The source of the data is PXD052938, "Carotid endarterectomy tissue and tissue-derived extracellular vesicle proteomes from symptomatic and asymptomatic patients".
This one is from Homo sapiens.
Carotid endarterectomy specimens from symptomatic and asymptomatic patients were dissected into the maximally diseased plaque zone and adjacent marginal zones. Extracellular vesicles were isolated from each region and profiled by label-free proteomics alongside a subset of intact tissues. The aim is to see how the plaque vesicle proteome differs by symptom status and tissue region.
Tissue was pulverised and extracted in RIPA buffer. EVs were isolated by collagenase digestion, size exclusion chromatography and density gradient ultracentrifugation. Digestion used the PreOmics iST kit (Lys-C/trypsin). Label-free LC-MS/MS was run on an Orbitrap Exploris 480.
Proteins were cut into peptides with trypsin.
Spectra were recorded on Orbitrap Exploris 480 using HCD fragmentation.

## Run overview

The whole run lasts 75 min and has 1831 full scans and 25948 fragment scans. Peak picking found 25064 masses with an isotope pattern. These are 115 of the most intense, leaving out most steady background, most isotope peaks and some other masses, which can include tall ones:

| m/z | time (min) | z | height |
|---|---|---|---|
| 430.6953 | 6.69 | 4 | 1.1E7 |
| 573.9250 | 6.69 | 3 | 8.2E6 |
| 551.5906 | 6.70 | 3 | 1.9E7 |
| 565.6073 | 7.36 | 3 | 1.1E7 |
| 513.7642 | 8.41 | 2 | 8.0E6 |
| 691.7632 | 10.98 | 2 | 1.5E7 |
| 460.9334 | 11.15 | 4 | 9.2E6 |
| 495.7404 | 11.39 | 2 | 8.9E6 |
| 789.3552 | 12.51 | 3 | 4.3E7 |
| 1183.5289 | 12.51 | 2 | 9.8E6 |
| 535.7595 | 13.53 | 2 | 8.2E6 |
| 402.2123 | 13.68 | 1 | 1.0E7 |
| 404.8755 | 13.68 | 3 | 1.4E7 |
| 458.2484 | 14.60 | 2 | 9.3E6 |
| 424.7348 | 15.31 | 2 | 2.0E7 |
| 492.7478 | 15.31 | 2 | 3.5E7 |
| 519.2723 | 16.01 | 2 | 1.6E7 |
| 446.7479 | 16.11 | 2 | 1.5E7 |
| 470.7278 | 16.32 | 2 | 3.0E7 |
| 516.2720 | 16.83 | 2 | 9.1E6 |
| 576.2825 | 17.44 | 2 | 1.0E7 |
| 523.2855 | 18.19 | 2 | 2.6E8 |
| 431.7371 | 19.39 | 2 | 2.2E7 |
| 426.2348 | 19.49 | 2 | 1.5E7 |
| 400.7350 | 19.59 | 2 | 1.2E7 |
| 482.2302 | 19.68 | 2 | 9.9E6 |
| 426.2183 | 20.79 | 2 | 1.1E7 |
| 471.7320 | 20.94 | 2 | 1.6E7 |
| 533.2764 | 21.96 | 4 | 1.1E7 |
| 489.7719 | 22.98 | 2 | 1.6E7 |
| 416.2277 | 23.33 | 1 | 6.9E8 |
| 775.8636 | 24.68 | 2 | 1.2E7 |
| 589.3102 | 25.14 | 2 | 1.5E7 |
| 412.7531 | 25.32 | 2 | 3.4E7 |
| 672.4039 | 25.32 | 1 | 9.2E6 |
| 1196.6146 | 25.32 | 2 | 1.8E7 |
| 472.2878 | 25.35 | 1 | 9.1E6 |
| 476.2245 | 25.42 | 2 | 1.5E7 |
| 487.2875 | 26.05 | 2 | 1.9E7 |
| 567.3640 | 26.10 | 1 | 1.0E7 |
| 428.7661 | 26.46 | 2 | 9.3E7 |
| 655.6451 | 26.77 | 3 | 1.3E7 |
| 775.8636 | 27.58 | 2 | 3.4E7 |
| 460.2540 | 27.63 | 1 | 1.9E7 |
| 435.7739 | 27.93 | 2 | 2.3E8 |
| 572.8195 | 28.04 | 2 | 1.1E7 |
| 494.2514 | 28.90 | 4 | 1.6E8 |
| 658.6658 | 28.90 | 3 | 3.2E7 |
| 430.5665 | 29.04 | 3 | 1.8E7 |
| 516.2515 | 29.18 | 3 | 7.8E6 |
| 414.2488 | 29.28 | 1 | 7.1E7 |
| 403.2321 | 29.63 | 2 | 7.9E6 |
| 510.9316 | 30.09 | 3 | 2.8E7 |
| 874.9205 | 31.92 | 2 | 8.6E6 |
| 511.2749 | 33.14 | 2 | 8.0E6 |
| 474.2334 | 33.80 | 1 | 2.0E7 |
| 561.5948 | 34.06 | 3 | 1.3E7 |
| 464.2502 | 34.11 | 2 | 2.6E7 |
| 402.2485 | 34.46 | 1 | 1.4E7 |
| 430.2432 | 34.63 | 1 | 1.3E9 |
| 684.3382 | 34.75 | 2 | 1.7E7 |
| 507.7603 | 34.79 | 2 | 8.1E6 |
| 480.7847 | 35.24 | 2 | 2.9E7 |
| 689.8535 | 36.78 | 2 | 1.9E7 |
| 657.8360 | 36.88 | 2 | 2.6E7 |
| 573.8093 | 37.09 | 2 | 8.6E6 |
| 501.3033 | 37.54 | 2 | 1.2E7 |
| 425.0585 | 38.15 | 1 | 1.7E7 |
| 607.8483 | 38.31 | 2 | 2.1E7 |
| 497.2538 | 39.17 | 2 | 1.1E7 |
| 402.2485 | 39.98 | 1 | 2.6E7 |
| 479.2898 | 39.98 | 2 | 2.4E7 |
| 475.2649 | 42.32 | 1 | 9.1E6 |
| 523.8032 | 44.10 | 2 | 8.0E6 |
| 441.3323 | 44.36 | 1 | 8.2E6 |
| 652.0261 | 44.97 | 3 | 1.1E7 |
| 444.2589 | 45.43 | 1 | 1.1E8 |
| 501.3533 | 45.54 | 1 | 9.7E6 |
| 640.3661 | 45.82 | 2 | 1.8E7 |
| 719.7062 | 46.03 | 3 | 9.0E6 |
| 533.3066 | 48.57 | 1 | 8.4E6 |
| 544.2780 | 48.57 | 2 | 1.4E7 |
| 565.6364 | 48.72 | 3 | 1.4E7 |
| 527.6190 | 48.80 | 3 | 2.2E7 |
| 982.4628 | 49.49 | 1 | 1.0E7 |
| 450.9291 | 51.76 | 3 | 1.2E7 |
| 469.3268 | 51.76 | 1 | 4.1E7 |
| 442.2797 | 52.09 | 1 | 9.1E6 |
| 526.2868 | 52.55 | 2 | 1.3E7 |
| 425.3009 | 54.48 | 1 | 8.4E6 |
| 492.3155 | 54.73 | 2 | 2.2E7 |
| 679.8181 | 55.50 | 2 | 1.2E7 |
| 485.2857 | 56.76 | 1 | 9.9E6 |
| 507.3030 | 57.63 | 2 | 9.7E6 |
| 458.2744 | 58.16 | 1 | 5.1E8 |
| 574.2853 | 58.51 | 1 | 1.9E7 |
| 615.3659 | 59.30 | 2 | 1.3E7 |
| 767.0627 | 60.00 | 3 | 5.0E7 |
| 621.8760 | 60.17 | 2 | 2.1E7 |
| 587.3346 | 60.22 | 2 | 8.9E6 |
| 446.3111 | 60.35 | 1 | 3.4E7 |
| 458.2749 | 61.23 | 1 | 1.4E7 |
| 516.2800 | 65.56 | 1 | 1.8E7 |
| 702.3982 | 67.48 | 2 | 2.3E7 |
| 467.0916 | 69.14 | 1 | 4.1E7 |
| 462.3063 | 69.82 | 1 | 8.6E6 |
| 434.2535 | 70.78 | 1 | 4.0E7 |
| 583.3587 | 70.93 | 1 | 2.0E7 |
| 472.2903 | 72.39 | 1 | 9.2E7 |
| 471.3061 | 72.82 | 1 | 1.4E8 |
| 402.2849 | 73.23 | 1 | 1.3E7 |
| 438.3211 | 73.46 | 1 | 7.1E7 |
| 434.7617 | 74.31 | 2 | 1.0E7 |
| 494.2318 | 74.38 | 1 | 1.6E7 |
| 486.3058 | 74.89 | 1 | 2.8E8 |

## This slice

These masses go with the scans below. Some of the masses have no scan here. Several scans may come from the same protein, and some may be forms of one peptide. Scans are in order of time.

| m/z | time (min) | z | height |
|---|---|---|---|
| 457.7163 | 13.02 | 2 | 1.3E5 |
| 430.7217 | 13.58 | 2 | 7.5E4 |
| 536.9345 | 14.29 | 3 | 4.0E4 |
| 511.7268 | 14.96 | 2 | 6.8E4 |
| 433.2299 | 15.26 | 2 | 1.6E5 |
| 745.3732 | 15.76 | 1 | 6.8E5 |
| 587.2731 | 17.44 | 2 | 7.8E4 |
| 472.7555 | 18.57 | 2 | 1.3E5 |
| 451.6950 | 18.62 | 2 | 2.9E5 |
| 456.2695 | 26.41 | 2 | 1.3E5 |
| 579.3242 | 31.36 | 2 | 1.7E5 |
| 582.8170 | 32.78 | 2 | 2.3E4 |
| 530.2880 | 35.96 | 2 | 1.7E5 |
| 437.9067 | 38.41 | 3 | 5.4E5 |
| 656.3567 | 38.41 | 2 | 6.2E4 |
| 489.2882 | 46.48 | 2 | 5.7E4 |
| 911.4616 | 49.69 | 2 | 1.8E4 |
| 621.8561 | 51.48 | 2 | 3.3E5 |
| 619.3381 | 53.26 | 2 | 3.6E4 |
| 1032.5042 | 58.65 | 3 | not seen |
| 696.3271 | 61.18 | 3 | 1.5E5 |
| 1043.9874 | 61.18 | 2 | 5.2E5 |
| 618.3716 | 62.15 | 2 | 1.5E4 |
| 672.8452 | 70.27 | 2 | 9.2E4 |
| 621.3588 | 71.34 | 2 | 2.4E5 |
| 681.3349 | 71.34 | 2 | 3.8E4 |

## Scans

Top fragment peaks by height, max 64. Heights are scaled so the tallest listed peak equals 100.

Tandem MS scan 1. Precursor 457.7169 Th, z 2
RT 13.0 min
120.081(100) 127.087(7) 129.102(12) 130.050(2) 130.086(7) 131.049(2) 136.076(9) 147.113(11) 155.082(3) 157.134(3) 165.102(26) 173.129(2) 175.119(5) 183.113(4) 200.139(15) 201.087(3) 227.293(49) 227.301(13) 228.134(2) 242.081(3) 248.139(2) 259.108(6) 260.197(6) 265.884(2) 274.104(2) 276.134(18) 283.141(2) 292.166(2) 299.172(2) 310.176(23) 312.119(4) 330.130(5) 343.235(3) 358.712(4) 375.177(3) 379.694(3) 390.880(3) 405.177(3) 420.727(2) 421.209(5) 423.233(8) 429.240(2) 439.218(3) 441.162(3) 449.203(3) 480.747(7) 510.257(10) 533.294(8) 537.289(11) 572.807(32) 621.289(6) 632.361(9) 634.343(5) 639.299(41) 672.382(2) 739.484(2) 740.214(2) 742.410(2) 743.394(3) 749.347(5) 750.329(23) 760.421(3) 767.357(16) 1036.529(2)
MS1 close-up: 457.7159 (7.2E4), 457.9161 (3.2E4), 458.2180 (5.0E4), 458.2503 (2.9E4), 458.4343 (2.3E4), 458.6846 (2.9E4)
Best candidate: FQEAEYK [near certain, 99%]
Protein: C-type mannose receptor 2 (MRC2, Q9UBG0)
Annotated peaks:
147.113 → y1
310.176 → y2
439.218 → y3
510.257 → y4
639.299 → y5
767.357 → y6
276.134 → b2
405.177 → b3
129.102 → y1-H2O
130.086 → y1-NH3
292.166 → y2-H2O
421.209 → y3-H2O
621.289 → y5-H2O
749.347 → y6-H2O
750.329 → y6-NH3
375.177 → y6-H2O^2
259.108 → b2-NH3
248.139 → a2
449.203 → precursor-NH3^2
201.087 → int(EA)
312.119 → int(EAE-H2O)
330.130 → int(EAE)
120.081 → Imm-F
136.076 → Imm-Y
Further peaks fit a co-eluting peptide: GPQVSGELK, 2+, precursor 457.75. Ions: b2 155.082, y2 260.197, b3 283.141, y5 533.294, y6 632.361, y7 760.421

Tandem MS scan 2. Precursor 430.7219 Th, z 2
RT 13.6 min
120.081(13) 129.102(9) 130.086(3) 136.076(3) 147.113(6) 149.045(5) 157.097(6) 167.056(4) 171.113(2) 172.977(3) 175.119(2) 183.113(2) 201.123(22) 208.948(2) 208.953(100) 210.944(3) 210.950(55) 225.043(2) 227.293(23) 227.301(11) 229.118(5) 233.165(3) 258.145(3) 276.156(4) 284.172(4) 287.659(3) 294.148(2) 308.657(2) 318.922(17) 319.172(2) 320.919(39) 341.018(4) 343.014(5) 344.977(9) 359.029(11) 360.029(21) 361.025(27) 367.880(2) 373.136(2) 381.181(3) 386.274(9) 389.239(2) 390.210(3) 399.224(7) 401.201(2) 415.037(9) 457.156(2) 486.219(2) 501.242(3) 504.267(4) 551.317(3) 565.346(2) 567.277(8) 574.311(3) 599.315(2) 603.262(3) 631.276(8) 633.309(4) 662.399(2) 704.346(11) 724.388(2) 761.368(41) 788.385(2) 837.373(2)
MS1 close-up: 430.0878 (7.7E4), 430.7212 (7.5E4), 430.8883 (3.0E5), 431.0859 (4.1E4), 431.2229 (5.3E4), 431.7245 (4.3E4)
Best candidate: VGAEDIEK [near certain, 99%]
Protein: Tumor necrosis factor receptor superfamily member 11B (TNFRSF11B, O00300)
Annotated peaks:
147.113 → y1
276.156 → y2
389.239 → y3
504.267 → y4
633.309 → y5
704.346 → y6
761.368 → y7
157.097 → b2
130.086 → y1-NH3
258.145 → y2-H2O
567.277 → b6-H2O
129.102 → a2

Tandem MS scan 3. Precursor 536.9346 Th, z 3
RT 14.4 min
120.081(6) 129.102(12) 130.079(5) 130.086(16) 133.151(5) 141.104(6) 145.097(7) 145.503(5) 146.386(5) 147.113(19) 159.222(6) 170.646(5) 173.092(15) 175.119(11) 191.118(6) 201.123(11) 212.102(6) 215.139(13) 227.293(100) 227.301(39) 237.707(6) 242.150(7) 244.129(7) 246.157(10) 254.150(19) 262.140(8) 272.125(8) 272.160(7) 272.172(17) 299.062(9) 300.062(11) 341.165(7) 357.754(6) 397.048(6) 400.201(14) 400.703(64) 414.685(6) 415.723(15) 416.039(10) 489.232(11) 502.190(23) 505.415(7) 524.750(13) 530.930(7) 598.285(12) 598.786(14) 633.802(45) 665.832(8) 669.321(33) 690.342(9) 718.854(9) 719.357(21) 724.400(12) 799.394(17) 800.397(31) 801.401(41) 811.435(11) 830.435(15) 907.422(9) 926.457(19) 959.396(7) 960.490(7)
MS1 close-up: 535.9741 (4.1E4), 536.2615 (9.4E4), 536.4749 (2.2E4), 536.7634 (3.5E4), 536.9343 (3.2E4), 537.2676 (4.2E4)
Best candidate: ATVAAFAASEGHSHPR [near certain, 99%]
Protein: Protein lin-7 homolog C (LIN7C, Q9NUP9) (or a close relative)
Annotated peaks:
175.119 → y1
272.172 → y2
690.342 → y6
489.232 → y9^2
524.750 → y10^2
598.285 → y11^2
633.802 → y12^2
718.854 → y14^2
173.092 → b2
272.160 → b3
669.321 → b14^2
254.150 → b3-H2O
145.097 → a2
530.930 → precursor-H2O^3
242.150 → int(VAA)
120.081 → Imm-F
598.786 → y11^2+i

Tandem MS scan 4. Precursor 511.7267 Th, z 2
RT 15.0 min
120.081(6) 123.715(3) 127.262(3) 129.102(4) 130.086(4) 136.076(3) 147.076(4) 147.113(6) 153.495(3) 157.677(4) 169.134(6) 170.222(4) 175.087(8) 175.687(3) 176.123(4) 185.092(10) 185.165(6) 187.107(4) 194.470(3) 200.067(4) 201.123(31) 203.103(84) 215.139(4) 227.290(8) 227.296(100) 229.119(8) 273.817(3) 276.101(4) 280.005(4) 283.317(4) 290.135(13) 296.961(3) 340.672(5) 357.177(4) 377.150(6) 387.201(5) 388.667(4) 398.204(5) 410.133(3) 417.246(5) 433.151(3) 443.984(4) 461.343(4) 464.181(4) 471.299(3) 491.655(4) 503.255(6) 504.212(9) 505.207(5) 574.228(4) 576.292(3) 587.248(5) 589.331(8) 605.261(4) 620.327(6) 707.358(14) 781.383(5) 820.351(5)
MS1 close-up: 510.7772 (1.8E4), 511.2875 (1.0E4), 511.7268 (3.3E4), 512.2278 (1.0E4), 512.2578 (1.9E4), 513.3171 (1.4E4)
Best candidate: DIQM(+15.99)TQSPS [near certain, 99%]
Protein: Immunoglobulin kappa light chain (P0DOX7) (or a close relative)
Annotated peaks:
203.103 → y2
290.135 → y3
229.119 → b2
357.177 → b3
504.212 → b4
605.261 → b5
820.351 → b7
185.092 → y2-H2O
587.248 → b5-H2O
201.123 → a2
377.150 → int(QM(+15.99)T)
464.181 → int(M(+15.99)TQS)
505.207 → int(QM(+15.99)TQ)

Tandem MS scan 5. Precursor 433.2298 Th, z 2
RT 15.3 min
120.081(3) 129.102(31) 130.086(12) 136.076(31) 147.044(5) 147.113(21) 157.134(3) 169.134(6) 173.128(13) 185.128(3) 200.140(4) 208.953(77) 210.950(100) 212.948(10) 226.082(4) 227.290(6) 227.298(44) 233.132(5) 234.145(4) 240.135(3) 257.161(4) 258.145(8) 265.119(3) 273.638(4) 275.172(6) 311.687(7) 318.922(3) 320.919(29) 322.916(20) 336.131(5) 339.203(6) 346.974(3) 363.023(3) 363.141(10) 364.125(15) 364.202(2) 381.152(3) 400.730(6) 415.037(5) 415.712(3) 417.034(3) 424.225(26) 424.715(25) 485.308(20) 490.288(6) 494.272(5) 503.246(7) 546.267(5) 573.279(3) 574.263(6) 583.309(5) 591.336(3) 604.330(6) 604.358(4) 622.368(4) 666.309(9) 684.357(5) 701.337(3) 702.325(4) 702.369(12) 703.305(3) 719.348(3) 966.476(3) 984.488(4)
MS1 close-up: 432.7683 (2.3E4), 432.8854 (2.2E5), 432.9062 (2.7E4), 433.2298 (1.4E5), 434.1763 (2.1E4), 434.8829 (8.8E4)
Best candidate: QDHPLQK [very likely, 95%]
Protein: Band 3 anion transport protein (SLC4A1, P02730)
Annotated peaks:
147.113 → y1
275.172 → y2
485.308 → y4
622.368 → y5
311.687 → y5^2
381.152 → b3
719.348 → b6
129.102 → y1-H2O
130.086 → y1-NH3
257.161 → y2-H2O
258.145 → y2-NH3
226.082 → b2-H2O
363.141 → b3-H2O
364.125 → b3-NH3
573.279 → b5-H2O
574.263 → b5-NH3
701.337 → b6-H2O
702.325 → b6-NH3
424.225 → precursor-H2O^2
424.715 → precursor-NH3^2
339.203 → int(PLQ)

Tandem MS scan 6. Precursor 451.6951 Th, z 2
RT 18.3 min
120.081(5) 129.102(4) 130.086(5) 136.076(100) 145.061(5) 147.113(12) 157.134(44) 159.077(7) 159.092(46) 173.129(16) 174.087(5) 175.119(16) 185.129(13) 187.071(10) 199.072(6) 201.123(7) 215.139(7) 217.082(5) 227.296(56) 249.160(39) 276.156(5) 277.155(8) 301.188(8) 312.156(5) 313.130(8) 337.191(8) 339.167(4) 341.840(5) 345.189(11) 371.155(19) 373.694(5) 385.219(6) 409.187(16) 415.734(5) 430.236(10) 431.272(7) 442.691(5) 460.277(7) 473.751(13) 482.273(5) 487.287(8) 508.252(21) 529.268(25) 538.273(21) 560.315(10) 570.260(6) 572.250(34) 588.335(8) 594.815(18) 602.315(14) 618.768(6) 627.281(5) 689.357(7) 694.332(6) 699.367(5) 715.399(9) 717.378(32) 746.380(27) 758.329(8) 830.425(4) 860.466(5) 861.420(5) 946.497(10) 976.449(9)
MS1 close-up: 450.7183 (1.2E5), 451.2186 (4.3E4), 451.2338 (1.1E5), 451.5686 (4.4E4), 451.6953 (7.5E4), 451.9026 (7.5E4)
Best candidate: GSWYSM(+15.99)R [near certain, 98%]
Protein: Fibrinogen beta chain (FGB, P02675)
Annotated peaks:
175.119 → y1
409.187 → y3
572.250 → y4
758.329 → y5
145.061 → b2
345.189 → y3-CH4SO
508.252 → y4-CH4SO
694.332 → y5-CH4SO
371.155 → y5-NH3^2
313.130 → b3-H2O
442.691 → precursor-H2O^2
136.076 → Imm-Y
159.092 → Imm-W
Further peaks fit a co-eluting peptide: YLESLGEEQRK, 3+, precursor 451.23. Ions: y1 147.113, b2 277.155, y3 431.272, y4 560.315, y5 689.357, y6 746.380, y8 946.497

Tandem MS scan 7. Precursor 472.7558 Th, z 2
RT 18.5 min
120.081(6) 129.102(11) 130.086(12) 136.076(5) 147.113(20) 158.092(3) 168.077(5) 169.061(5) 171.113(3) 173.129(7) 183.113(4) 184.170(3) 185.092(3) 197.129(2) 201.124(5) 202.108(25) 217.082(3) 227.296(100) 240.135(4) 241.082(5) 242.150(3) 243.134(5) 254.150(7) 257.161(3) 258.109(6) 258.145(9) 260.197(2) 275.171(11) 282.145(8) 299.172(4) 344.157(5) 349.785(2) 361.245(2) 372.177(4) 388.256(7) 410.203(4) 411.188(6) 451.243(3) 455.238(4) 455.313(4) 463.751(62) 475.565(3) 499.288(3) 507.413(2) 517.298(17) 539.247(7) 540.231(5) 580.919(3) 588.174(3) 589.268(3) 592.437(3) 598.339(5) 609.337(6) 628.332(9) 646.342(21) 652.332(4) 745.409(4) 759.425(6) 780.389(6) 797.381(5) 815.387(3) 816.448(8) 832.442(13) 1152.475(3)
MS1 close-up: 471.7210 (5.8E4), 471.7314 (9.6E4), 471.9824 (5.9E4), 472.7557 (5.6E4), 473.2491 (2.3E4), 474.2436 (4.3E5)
Best candidate: QGLEELQK [near certain, 99%]
Protein: Anthrax toxin receptor 1 (ANTXR1, Q9H6X2)
Annotated peaks:
147.113 → y1
275.171 → y2
388.256 → y3
517.298 → y4
646.342 → y5
759.425 → y6
816.448 → y7
299.172 → b3
129.102 → y1-H2O
130.086 → y1-NH3
257.161 → y2-H2O
258.145 → y2-NH3
499.288 → y4-H2O
628.332 → y5-H2O
168.077 → b2-H2O
169.061 → b2-NH3
282.145 → b3-NH3
410.203 → b4-H2O
411.188 → b4-NH3
539.247 → b5-H2O
540.231 → b5-NH3
652.332 → b6-H2O
780.389 → b7-H2O
158.092 → a2
463.751 → precursor-H2O^2
171.113 → int(GL)
242.150 → int(LQ)
243.134 → int(LE)
372.177 → int(LEE)

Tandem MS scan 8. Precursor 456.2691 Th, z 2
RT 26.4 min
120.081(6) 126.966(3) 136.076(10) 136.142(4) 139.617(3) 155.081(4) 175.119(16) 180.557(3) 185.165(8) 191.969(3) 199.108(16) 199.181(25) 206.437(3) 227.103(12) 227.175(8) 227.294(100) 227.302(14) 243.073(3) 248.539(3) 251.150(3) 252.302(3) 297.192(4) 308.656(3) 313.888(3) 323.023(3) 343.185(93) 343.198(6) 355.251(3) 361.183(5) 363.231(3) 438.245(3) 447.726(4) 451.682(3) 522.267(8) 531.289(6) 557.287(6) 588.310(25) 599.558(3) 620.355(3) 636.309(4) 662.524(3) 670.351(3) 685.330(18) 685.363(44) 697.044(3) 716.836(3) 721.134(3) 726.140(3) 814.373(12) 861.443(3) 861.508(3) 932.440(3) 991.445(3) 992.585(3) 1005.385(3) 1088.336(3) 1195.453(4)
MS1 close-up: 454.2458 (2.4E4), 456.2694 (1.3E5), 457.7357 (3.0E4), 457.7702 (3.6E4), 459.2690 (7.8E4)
Best candidate: IIPGGIADR [likely, 80%]
Protein: Protein lin-7 homolog C (LIN7C, Q9NUP9), if the peptide is right
Annotated peaks:
175.119 → y1
361.183 → y3
531.289 → y5
588.310 → y6
685.363 → y7
343.185 → y7^2
227.175 → b2
199.181 → a2
155.081 → int(PG)

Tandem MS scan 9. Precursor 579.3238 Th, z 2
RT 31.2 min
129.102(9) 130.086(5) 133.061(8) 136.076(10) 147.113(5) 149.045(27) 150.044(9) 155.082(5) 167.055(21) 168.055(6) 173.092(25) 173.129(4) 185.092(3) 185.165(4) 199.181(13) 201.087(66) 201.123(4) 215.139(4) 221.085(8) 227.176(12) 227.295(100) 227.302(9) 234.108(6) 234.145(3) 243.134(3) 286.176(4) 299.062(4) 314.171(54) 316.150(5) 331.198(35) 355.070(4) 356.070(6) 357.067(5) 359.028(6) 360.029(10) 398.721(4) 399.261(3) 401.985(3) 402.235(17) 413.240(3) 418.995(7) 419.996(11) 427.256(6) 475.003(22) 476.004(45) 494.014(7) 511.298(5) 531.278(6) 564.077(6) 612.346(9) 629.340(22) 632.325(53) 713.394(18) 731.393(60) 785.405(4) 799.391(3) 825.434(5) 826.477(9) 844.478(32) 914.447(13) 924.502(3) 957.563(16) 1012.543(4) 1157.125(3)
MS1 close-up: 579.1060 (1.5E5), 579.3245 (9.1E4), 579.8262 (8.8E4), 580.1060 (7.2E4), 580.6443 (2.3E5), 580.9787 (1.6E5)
Best candidate: AELLVTEAPSK [near certain, 99%]
Protein: Basement membrane-specific heparan sulfate proteoglycan core protein (HSPG2, P98160)
Annotated peaks:
147.113 → y1
234.145 → y2
331.198 → y3
402.235 → y4
531.278 → y5
632.325 → y6
731.393 → y7
844.478 → y8
957.563 → y9
201.087 → b2
314.171 → b3
427.256 → b4
924.502 → b9
129.102 → y1-H2O
130.086 → y1-NH3
173.092 → a2
286.176 → a3
399.261 → a4
173.129 → int(VT-CO)
185.092 → int(PS)
199.181 → int(LL-CO)
201.123 → int(VT)
215.139 → int(EL-CO)
227.176 → int(LL)
243.134 → int(EL)

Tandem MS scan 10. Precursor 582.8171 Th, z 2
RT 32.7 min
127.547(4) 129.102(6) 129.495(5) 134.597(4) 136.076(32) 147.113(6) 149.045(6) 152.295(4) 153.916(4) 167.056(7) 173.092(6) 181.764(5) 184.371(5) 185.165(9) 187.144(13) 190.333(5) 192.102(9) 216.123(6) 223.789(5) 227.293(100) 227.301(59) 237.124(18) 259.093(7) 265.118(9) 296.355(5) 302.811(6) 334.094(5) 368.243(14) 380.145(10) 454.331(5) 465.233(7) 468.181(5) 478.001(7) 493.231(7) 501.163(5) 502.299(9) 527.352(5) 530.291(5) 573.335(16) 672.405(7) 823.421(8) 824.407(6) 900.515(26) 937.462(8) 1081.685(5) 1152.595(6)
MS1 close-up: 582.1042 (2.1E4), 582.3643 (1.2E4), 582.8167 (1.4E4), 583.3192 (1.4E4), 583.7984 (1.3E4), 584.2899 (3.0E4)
Best candidate: YTDLVAIQNK [near certain, 99%]
Protein: L-selectin (SELL, P14151) (or a close relative)
Annotated peaks:
147.113 → y1
502.299 → y4
573.335 → y5
672.405 → y6
900.515 → y8
265.118 → b2
380.145 → b3
493.231 → b4
129.102 → y1-H2O
237.124 → a2
465.233 → a4
136.076 → Imm-Y

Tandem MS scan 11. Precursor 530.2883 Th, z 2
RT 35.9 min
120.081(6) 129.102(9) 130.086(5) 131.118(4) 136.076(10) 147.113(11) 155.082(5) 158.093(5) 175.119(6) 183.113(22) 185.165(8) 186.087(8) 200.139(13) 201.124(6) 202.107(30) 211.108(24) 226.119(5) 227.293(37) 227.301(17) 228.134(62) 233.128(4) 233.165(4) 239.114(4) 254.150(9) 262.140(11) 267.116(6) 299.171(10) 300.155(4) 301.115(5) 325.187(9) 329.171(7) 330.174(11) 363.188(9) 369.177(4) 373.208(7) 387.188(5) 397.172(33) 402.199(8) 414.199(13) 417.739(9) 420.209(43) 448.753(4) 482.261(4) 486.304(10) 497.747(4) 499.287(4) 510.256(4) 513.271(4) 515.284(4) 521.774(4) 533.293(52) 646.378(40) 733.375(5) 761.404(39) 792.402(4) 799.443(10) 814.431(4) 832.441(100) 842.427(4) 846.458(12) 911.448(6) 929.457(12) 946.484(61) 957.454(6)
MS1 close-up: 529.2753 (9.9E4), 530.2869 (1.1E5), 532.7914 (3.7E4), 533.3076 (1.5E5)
Best candidate: LNADILGTDK [near certain, 99%]
Protein: Apolipoprotein B-100 (APOB, P04114)
Annotated peaks:
147.113 → y1
262.140 → y2
363.188 → y3
420.209 → y4
533.293 → y5
646.378 → y6
761.404 → y7
832.441 → y8
946.484 → y9
228.134 → b2
299.171 → b3
414.199 → b4
129.102 → y1-H2O
130.086 → y1-NH3
402.199 → y4-H2O
515.284 → y5-H2O
814.431 → y8-H2O
929.457 → y9-NH3
211.108 → b2-NH3
397.172 → b4-NH3
510.256 → b5-NH3
200.139 → a2
521.774 → precursor-NH3^2
158.093 → int(NA-CO)
186.087 → int(NA)
300.155 → int(ADI)
301.115 → int(NAD)
387.188 → int(LGTD)

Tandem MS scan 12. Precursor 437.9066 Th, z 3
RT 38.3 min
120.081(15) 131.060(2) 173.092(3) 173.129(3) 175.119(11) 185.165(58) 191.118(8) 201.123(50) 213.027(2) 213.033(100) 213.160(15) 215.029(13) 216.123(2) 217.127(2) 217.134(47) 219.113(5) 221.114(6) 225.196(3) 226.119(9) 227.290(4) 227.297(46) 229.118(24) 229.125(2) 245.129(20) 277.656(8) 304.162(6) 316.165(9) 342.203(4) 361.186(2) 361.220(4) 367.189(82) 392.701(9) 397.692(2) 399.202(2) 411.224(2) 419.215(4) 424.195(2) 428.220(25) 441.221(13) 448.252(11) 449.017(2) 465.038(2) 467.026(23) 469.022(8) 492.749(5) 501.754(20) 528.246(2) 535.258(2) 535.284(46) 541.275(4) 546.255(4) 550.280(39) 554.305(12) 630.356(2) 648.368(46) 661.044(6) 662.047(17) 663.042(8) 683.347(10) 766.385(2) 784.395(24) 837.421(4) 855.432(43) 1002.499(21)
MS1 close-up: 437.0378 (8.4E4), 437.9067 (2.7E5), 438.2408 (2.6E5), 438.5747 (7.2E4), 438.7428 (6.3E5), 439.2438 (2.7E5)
Best candidate: LVPFATELHER [near certain, 99%]
Protein: Apolipoprotein A-IV (APOA4, P06727)
Annotated peaks:
175.119 → y1
304.162 → y2
441.221 → y3
221.114 → y3^2
554.305 → y4
277.656 → y4^2
683.347 → y5
784.395 → y6
392.701 → y6^2
855.432 → y7
428.220 → y7^2
1002.499 → y8
501.754 → y8^2
550.280 → y9^2
367.189 → y9^3
213.160 → b2
424.195 → y3-NH3
766.385 → y6-H2O
837.421 → y7-H2O
419.215 → y7-H2O^2
492.749 → y8-H2O^2
541.275 → y9-H2O^2
185.165 → a2
316.165 → int(PFA)
546.255 → int(PFATE)
120.081 → Imm-F

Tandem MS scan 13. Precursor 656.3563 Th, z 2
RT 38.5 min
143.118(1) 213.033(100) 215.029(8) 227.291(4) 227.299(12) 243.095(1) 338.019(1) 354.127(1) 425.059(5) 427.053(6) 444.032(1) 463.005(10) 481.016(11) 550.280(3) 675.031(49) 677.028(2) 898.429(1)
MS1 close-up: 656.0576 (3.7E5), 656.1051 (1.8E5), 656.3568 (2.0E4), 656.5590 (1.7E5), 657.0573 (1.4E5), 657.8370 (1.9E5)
Best candidate: LVPFATELHER [toss-up, 60%]
Protein: Apolipoprotein A-IV (APOA4, P06727), if the peptide is right
Annotated peaks:
550.280 → y9^2

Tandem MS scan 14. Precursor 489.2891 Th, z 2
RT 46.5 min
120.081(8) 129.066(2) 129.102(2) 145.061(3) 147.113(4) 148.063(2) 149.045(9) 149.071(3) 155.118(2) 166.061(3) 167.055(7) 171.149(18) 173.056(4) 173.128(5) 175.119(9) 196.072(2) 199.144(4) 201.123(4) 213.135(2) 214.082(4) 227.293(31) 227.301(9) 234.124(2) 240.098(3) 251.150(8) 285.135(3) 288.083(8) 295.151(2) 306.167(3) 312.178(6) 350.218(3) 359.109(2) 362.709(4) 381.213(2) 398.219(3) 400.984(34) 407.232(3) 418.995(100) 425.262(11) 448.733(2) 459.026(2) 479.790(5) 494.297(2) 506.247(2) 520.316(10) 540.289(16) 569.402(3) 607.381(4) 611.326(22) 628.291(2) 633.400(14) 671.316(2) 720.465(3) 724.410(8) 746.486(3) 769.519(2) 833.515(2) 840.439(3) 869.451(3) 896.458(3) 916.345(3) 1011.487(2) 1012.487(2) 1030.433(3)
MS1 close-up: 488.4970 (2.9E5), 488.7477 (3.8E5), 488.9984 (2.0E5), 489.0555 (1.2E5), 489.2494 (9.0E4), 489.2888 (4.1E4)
Best candidate: GSSLLLM(+15.99)LK [very likely, 90%]
Protein: Leucyl-cystinyl aminopeptidase (LNPEP, Q9UIQ6)
Annotated peaks:
147.113 → y1
407.232 → y3
520.316 → y4
633.400 → y5
746.486 → y6
833.515 → y7
145.061 → b2
129.102 → y1-H2O
569.402 → y5-CH4SO
769.519 → y7-CH4SO
214.082 → b3-H2O

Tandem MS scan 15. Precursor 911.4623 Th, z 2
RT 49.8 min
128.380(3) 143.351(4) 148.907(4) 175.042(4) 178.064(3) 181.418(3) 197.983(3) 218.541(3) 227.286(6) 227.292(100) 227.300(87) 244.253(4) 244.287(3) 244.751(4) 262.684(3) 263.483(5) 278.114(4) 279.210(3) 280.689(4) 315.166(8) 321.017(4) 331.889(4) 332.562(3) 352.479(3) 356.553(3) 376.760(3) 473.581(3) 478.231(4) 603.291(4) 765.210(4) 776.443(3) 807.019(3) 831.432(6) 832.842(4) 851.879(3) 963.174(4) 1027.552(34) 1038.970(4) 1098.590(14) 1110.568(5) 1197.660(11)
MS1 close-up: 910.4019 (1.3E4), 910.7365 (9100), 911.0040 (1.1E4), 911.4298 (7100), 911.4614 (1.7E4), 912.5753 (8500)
Best candidate: SINYM(+15.99)VAPVTGNDVGIR [very likely, 90%]
Protein: Syntenin-1 (SDCBP, O00560)
Annotated peaks:
831.432 → y8
1027.552 → y10
1098.590 → y11
1197.660 → y12
315.166 → b3
478.231 → b4

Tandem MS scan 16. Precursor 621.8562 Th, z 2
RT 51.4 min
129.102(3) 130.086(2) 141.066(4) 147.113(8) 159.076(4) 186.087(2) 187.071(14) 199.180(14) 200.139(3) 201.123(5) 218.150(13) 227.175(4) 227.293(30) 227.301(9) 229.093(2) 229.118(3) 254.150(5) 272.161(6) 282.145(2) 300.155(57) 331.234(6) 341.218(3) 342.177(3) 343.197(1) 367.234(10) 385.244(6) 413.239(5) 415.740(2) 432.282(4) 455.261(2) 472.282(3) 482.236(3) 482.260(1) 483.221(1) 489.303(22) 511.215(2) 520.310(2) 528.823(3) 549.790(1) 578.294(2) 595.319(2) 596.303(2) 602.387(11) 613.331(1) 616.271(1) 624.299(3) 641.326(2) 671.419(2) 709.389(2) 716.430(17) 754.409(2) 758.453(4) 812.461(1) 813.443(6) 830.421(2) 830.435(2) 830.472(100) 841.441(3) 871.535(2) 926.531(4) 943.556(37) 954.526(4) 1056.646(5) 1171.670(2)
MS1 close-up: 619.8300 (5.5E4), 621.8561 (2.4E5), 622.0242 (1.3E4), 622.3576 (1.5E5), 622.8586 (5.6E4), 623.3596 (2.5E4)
Best candidate: ADLINNLGTIAK [near certain, 99%]
Protein: Heat shock protein HSP 90-alpha (HSP90AA1, P07900) (or a close relative)
Annotated peaks:
147.113 → y1
218.150 → y2
331.234 → y3
432.282 → y4
489.303 → y5
602.387 → y6
716.430 → y7
830.472 → y8
415.740 → y8^2
943.556 → y9
472.282 → y9^2
1056.646 → y10
528.823 → y10^2
1171.670 → y11
187.071 → b2
300.155 → b3
413.239 → b4
641.326 → b6
754.409 → b7
129.102 → y1-H2O
130.086 → y1-NH3
200.139 → y2-H2O
201.123 → y2-NH3
812.461 → y8-H2O
813.443 → y8-NH3
926.531 → y9-NH3
520.310 → y10-NH3^2
282.145 → b3-H2O
624.299 → b6-NH3
159.076 → a2
272.161 → a3
385.244 → a4
613.331 → a6
199.180 → int(LI-CO)
227.175 → int(LI)
229.093 → int(NN)
229.118 → int(DL)
341.218 → int(LIN)
342.177 → int(INN)
343.197 → int(GTIA)
455.261 → int(LINN)

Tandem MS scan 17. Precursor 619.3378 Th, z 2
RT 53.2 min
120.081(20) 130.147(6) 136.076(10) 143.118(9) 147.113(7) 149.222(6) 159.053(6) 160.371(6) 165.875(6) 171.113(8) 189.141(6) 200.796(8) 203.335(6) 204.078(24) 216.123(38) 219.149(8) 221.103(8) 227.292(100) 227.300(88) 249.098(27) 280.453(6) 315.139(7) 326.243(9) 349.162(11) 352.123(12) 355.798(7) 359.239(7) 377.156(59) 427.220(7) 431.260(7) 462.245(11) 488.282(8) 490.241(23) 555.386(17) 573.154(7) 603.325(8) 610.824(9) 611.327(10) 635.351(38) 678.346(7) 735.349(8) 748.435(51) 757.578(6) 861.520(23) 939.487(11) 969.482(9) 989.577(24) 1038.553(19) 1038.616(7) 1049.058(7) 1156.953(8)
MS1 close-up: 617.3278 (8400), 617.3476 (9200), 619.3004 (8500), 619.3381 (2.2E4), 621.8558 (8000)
Best candidate: (-17.03)-QHQIIFEAIR [near certain, 99%]
Protein: MAM domain-containing protein 2 (MAMDC2, Q7Z304)
Annotated peaks:
359.239 → y3
488.282 → y4
635.351 → y5
748.435 → y6
861.520 → y7
431.260 → y7^2
989.577 → y8
249.098 → b2
377.156 → b3
490.241 → b4
603.325 → b5
221.103 → a2
349.162 → a3
462.245 → a4
610.824 → precursor-NH3^2
120.081 → Imm-F
611.327 → precursor-NH3^2+i

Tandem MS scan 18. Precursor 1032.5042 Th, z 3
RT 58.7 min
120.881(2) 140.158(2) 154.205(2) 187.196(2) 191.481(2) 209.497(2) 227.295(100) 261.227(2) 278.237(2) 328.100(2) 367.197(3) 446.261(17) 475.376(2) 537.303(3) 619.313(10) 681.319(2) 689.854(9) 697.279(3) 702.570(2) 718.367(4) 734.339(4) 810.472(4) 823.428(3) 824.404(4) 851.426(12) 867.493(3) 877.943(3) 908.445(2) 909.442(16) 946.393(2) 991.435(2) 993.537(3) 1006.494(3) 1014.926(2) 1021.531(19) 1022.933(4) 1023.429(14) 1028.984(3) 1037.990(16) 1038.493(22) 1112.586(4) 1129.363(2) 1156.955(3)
Best candidate: GIP(+15.99)GPVGEQGLP(+15.99)GSP(+15.99)GPDGPP(+15.99)GPM(+15.99)GP(+15.99)P(+15.99)GLPGLK [long shot, 15%]; alternatively GIP(+15.99)GPVGEQGLP(+15.99)GSP(+15.99)GPDGP(+15.99)PGPM(+15.99)GPP(+15.99)GLP(+15.99)GLK [long shot, 15%]
The doubt is over which residue is modified.
Protein: Collagen alpha-1(V) chain (COL5A1, P20908), if the peptide is right
Annotated peaks (best match):
810.472 → y8
867.493 → y9
689.854 → y14^2
718.367 → y15^2
824.404 → y17^2
909.442 → y19^2
1037.990 → y22^2
537.303 → b6
851.426 → b9
908.445 → b10
1021.531 → b11
1028.984 → y22-H2O^2
823.428 → a9
993.537 → a11
367.197 → int(P(+15.99)GPV)
1038.493 → y22^2+i

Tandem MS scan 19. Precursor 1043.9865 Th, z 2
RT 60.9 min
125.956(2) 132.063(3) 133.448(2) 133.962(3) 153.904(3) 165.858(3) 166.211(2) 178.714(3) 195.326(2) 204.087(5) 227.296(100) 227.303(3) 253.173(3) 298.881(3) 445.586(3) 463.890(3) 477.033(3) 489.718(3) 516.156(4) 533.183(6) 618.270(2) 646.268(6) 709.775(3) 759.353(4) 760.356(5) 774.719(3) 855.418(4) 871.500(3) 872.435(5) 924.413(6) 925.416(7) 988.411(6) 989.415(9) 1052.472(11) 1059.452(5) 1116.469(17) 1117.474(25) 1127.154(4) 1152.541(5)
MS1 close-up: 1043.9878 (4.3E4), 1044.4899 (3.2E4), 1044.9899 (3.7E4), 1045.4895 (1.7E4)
Best candidate: DSNTDILLVGAPM(+15.99)YM(+15.99)GTEK [very likely, 90%]
Protein: Integrin alpha-1 (ITGA1, P56199)
Annotated peaks:
988.411 → y8
1059.452 → y9
1116.469 → y10
533.183 → b5
646.268 → b6
759.353 → b7
872.435 → b8
924.413 → y8-CH4SO
1052.472 → y10-CH4SO
516.156 → b5-NH3
618.270 → a6
925.416 → y8-CH4SO+i

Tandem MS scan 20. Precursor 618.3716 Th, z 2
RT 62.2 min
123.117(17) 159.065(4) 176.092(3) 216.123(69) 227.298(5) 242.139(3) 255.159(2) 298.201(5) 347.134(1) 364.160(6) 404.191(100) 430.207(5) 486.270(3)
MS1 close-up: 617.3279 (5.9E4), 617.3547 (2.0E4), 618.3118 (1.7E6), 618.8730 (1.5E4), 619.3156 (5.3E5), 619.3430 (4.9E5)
Best candidate: no reliable match

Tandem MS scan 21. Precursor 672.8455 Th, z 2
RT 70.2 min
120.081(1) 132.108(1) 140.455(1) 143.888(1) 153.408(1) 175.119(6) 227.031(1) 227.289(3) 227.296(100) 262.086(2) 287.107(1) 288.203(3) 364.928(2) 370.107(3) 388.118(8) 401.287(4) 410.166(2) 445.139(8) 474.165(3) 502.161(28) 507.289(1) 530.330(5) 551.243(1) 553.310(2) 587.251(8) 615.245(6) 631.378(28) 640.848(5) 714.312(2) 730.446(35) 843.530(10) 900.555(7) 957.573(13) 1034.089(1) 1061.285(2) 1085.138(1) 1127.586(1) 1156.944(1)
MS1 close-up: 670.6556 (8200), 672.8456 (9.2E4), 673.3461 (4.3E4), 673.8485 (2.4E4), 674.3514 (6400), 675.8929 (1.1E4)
Best candidate: (-17.03)-QEM(+15.99)GGIVTELIR [near certain, 99%]
Protein: CD82 antigen (CD82, P27701)
Annotated peaks:
175.119 → y1
288.203 → y2
401.287 → y3
530.330 → y4
631.378 → y5
730.446 → y6
843.530 → y7
900.555 → y8
957.573 → y9
388.118 → b3
445.139 → b4
502.161 → b5
615.245 → b6
714.312 → b7
370.107 → b3-H2O
551.243 → b6-CH4SO
474.165 → a5
587.251 → a6
640.848 → precursor-CH4SO^2
262.086 → int(M(+15.99)GG)

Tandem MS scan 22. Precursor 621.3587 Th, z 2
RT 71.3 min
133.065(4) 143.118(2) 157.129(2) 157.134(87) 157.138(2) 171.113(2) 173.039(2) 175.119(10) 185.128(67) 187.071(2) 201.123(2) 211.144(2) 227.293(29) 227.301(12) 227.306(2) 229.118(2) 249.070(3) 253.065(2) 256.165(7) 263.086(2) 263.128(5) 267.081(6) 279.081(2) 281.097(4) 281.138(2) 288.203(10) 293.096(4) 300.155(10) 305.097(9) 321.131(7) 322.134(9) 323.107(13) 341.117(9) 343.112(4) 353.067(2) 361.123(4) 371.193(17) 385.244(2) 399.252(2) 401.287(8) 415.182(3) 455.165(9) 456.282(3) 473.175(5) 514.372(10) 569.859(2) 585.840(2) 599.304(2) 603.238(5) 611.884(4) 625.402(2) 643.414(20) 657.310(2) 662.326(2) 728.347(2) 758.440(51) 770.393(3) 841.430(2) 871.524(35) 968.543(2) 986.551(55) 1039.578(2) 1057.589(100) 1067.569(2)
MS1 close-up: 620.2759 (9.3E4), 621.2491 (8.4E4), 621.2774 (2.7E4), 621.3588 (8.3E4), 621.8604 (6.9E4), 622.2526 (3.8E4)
Best candidate: ALADLDELLIR [near certain, 99%]
Protein: Basement membrane-specific heparan sulfate proteoglycan core protein (HSPG2, P98160)
Annotated peaks:
175.119 → y1
288.203 → y2
401.287 → y3
514.372 → y4
643.414 → y5
758.440 → y6
871.524 → y7
986.551 → y8
1057.589 → y9
585.840 → y10^2
185.128 → b2
256.165 → b3
371.193 → b4
599.304 → b6
728.347 → b7
841.430 → b8
625.402 → y5-H2O
968.543 → y8-H2O
1039.578 → y9-H2O
157.134 → a2
187.071 → int(AD)
201.123 → int(DL-CO)
229.118 → int(DL)
300.155 → int(LAD)
415.182 → int(ADLD)

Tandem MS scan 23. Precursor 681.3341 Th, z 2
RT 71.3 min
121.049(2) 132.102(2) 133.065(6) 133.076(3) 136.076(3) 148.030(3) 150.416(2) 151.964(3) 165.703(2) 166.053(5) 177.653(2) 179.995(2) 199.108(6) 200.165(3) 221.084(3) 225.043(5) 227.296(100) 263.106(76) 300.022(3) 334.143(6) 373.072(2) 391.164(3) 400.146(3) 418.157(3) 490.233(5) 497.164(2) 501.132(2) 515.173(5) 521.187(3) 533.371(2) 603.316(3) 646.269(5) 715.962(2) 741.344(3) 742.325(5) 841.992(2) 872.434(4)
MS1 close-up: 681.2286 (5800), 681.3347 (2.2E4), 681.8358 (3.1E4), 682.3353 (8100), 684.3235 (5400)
Relative to scan 19, the neutral mass is about 725.30 Da lighter. The peaks in common include that scan's b6 and b8. Moved by the same mass: scan 19's y8 to 263.106 (y2 here), y9 to 334.143 (y3 here), y10 to 391.164 (y4 here).
Best candidate: DSNTDILLVGAPM(+15.99) [very likely, 95%]
Protein: Integrin alpha-1 (ITGA1, P56199)
Annotated peaks:
166.053 → y1
263.106 → y2
334.143 → y3
391.164 → y4
490.233 → y5
603.316 → y6
418.157 → b4
646.269 → b6
872.434 → b8
199.108 → y2-CH4SO
400.146 → b4-H2O
515.173 → b5-H2O
741.344 → b7-H2O
742.325 → b7-NH3

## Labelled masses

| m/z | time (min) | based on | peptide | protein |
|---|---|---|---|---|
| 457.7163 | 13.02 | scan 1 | FQEAEYK | MRC2 |
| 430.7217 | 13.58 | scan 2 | VGAEDIEK | TNFRSF11B |
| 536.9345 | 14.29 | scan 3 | ATVAAFAASEGHSHPR | LIN7C (or a close relative) |
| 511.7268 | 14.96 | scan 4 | DIQM(+15.99)TQSPS | Immunoglobulin kappa light chain (P0DOX7) (or a close relative) |
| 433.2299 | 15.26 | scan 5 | QDHPLQK | SLC4A1 |
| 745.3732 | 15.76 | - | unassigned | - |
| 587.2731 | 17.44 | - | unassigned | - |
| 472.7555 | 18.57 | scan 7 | QGLEELQK | ANTXR1 |
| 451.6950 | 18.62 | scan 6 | GSWYSM(+15.99)R | FGB |
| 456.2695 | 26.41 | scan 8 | IIPGGIADR (uncertain) | LIN7C, if the peptide is right |
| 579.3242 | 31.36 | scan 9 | AELLVTEAPSK | HSPG2 |
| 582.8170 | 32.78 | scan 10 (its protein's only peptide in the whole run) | YTDLVAIQNK | SELL (or a close relative) (rests on one peptide) |
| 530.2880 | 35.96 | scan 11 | LNADILGTDK | APOB |
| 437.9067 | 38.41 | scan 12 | LVPFATELHER | APOA4 |
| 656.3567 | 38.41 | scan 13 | LVPFATELHER (uncertain) | APOA4, if the peptide is right |
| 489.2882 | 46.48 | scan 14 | GSSLLLM(+15.99)LK | LNPEP |
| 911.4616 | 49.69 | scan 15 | SINYM(+15.99)VAPVTGNDVGIR | SDCBP |
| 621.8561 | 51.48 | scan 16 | ADLINNLGTIAK | HSP90AA1 (or a close relative) |
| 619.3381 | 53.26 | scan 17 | (-17.03)-QHQIIFEAIR | MAMDC2 |
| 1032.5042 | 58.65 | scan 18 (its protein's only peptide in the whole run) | GIP(+15.99)GPVGEQGLP(+15.99)GSP(+15.99)GPDGPP(+15.99)GPM(+15.99)GP(+15.99)P(+15.99)GLPGLK (only a guess) | COL5A1, if the peptide is right (rests on one peptide) |
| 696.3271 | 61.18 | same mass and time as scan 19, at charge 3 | DSNTDILLVGAPM(+15.99)YM(+15.99)GTEK | ITGA1 |
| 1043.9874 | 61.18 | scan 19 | DSNTDILLVGAPM(+15.99)YM(+15.99)GTEK | ITGA1 |
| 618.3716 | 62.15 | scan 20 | unassigned | - |
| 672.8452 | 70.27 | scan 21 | (-17.03)-QEM(+15.99)GGIVTELIR | CD82 |
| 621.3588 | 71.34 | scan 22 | ALADLDELLIR | HSPG2 |
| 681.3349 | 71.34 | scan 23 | DSNTDILLVGAPM(+15.99) | ITGA1 |

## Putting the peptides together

- Scans 9 and 22: 2 peptides of Basement membrane-specific heparan sulfate proteoglycan core protein (HSPG2, P98160). These scans cover residues 1484-1494 and 1759-1769 of its 4391 residues.
- Scans 19 and 23: 2 peptides of Integrin alpha-1 (ITGA1, P56199). These scans cover residues 502-520 of its 1179 residues.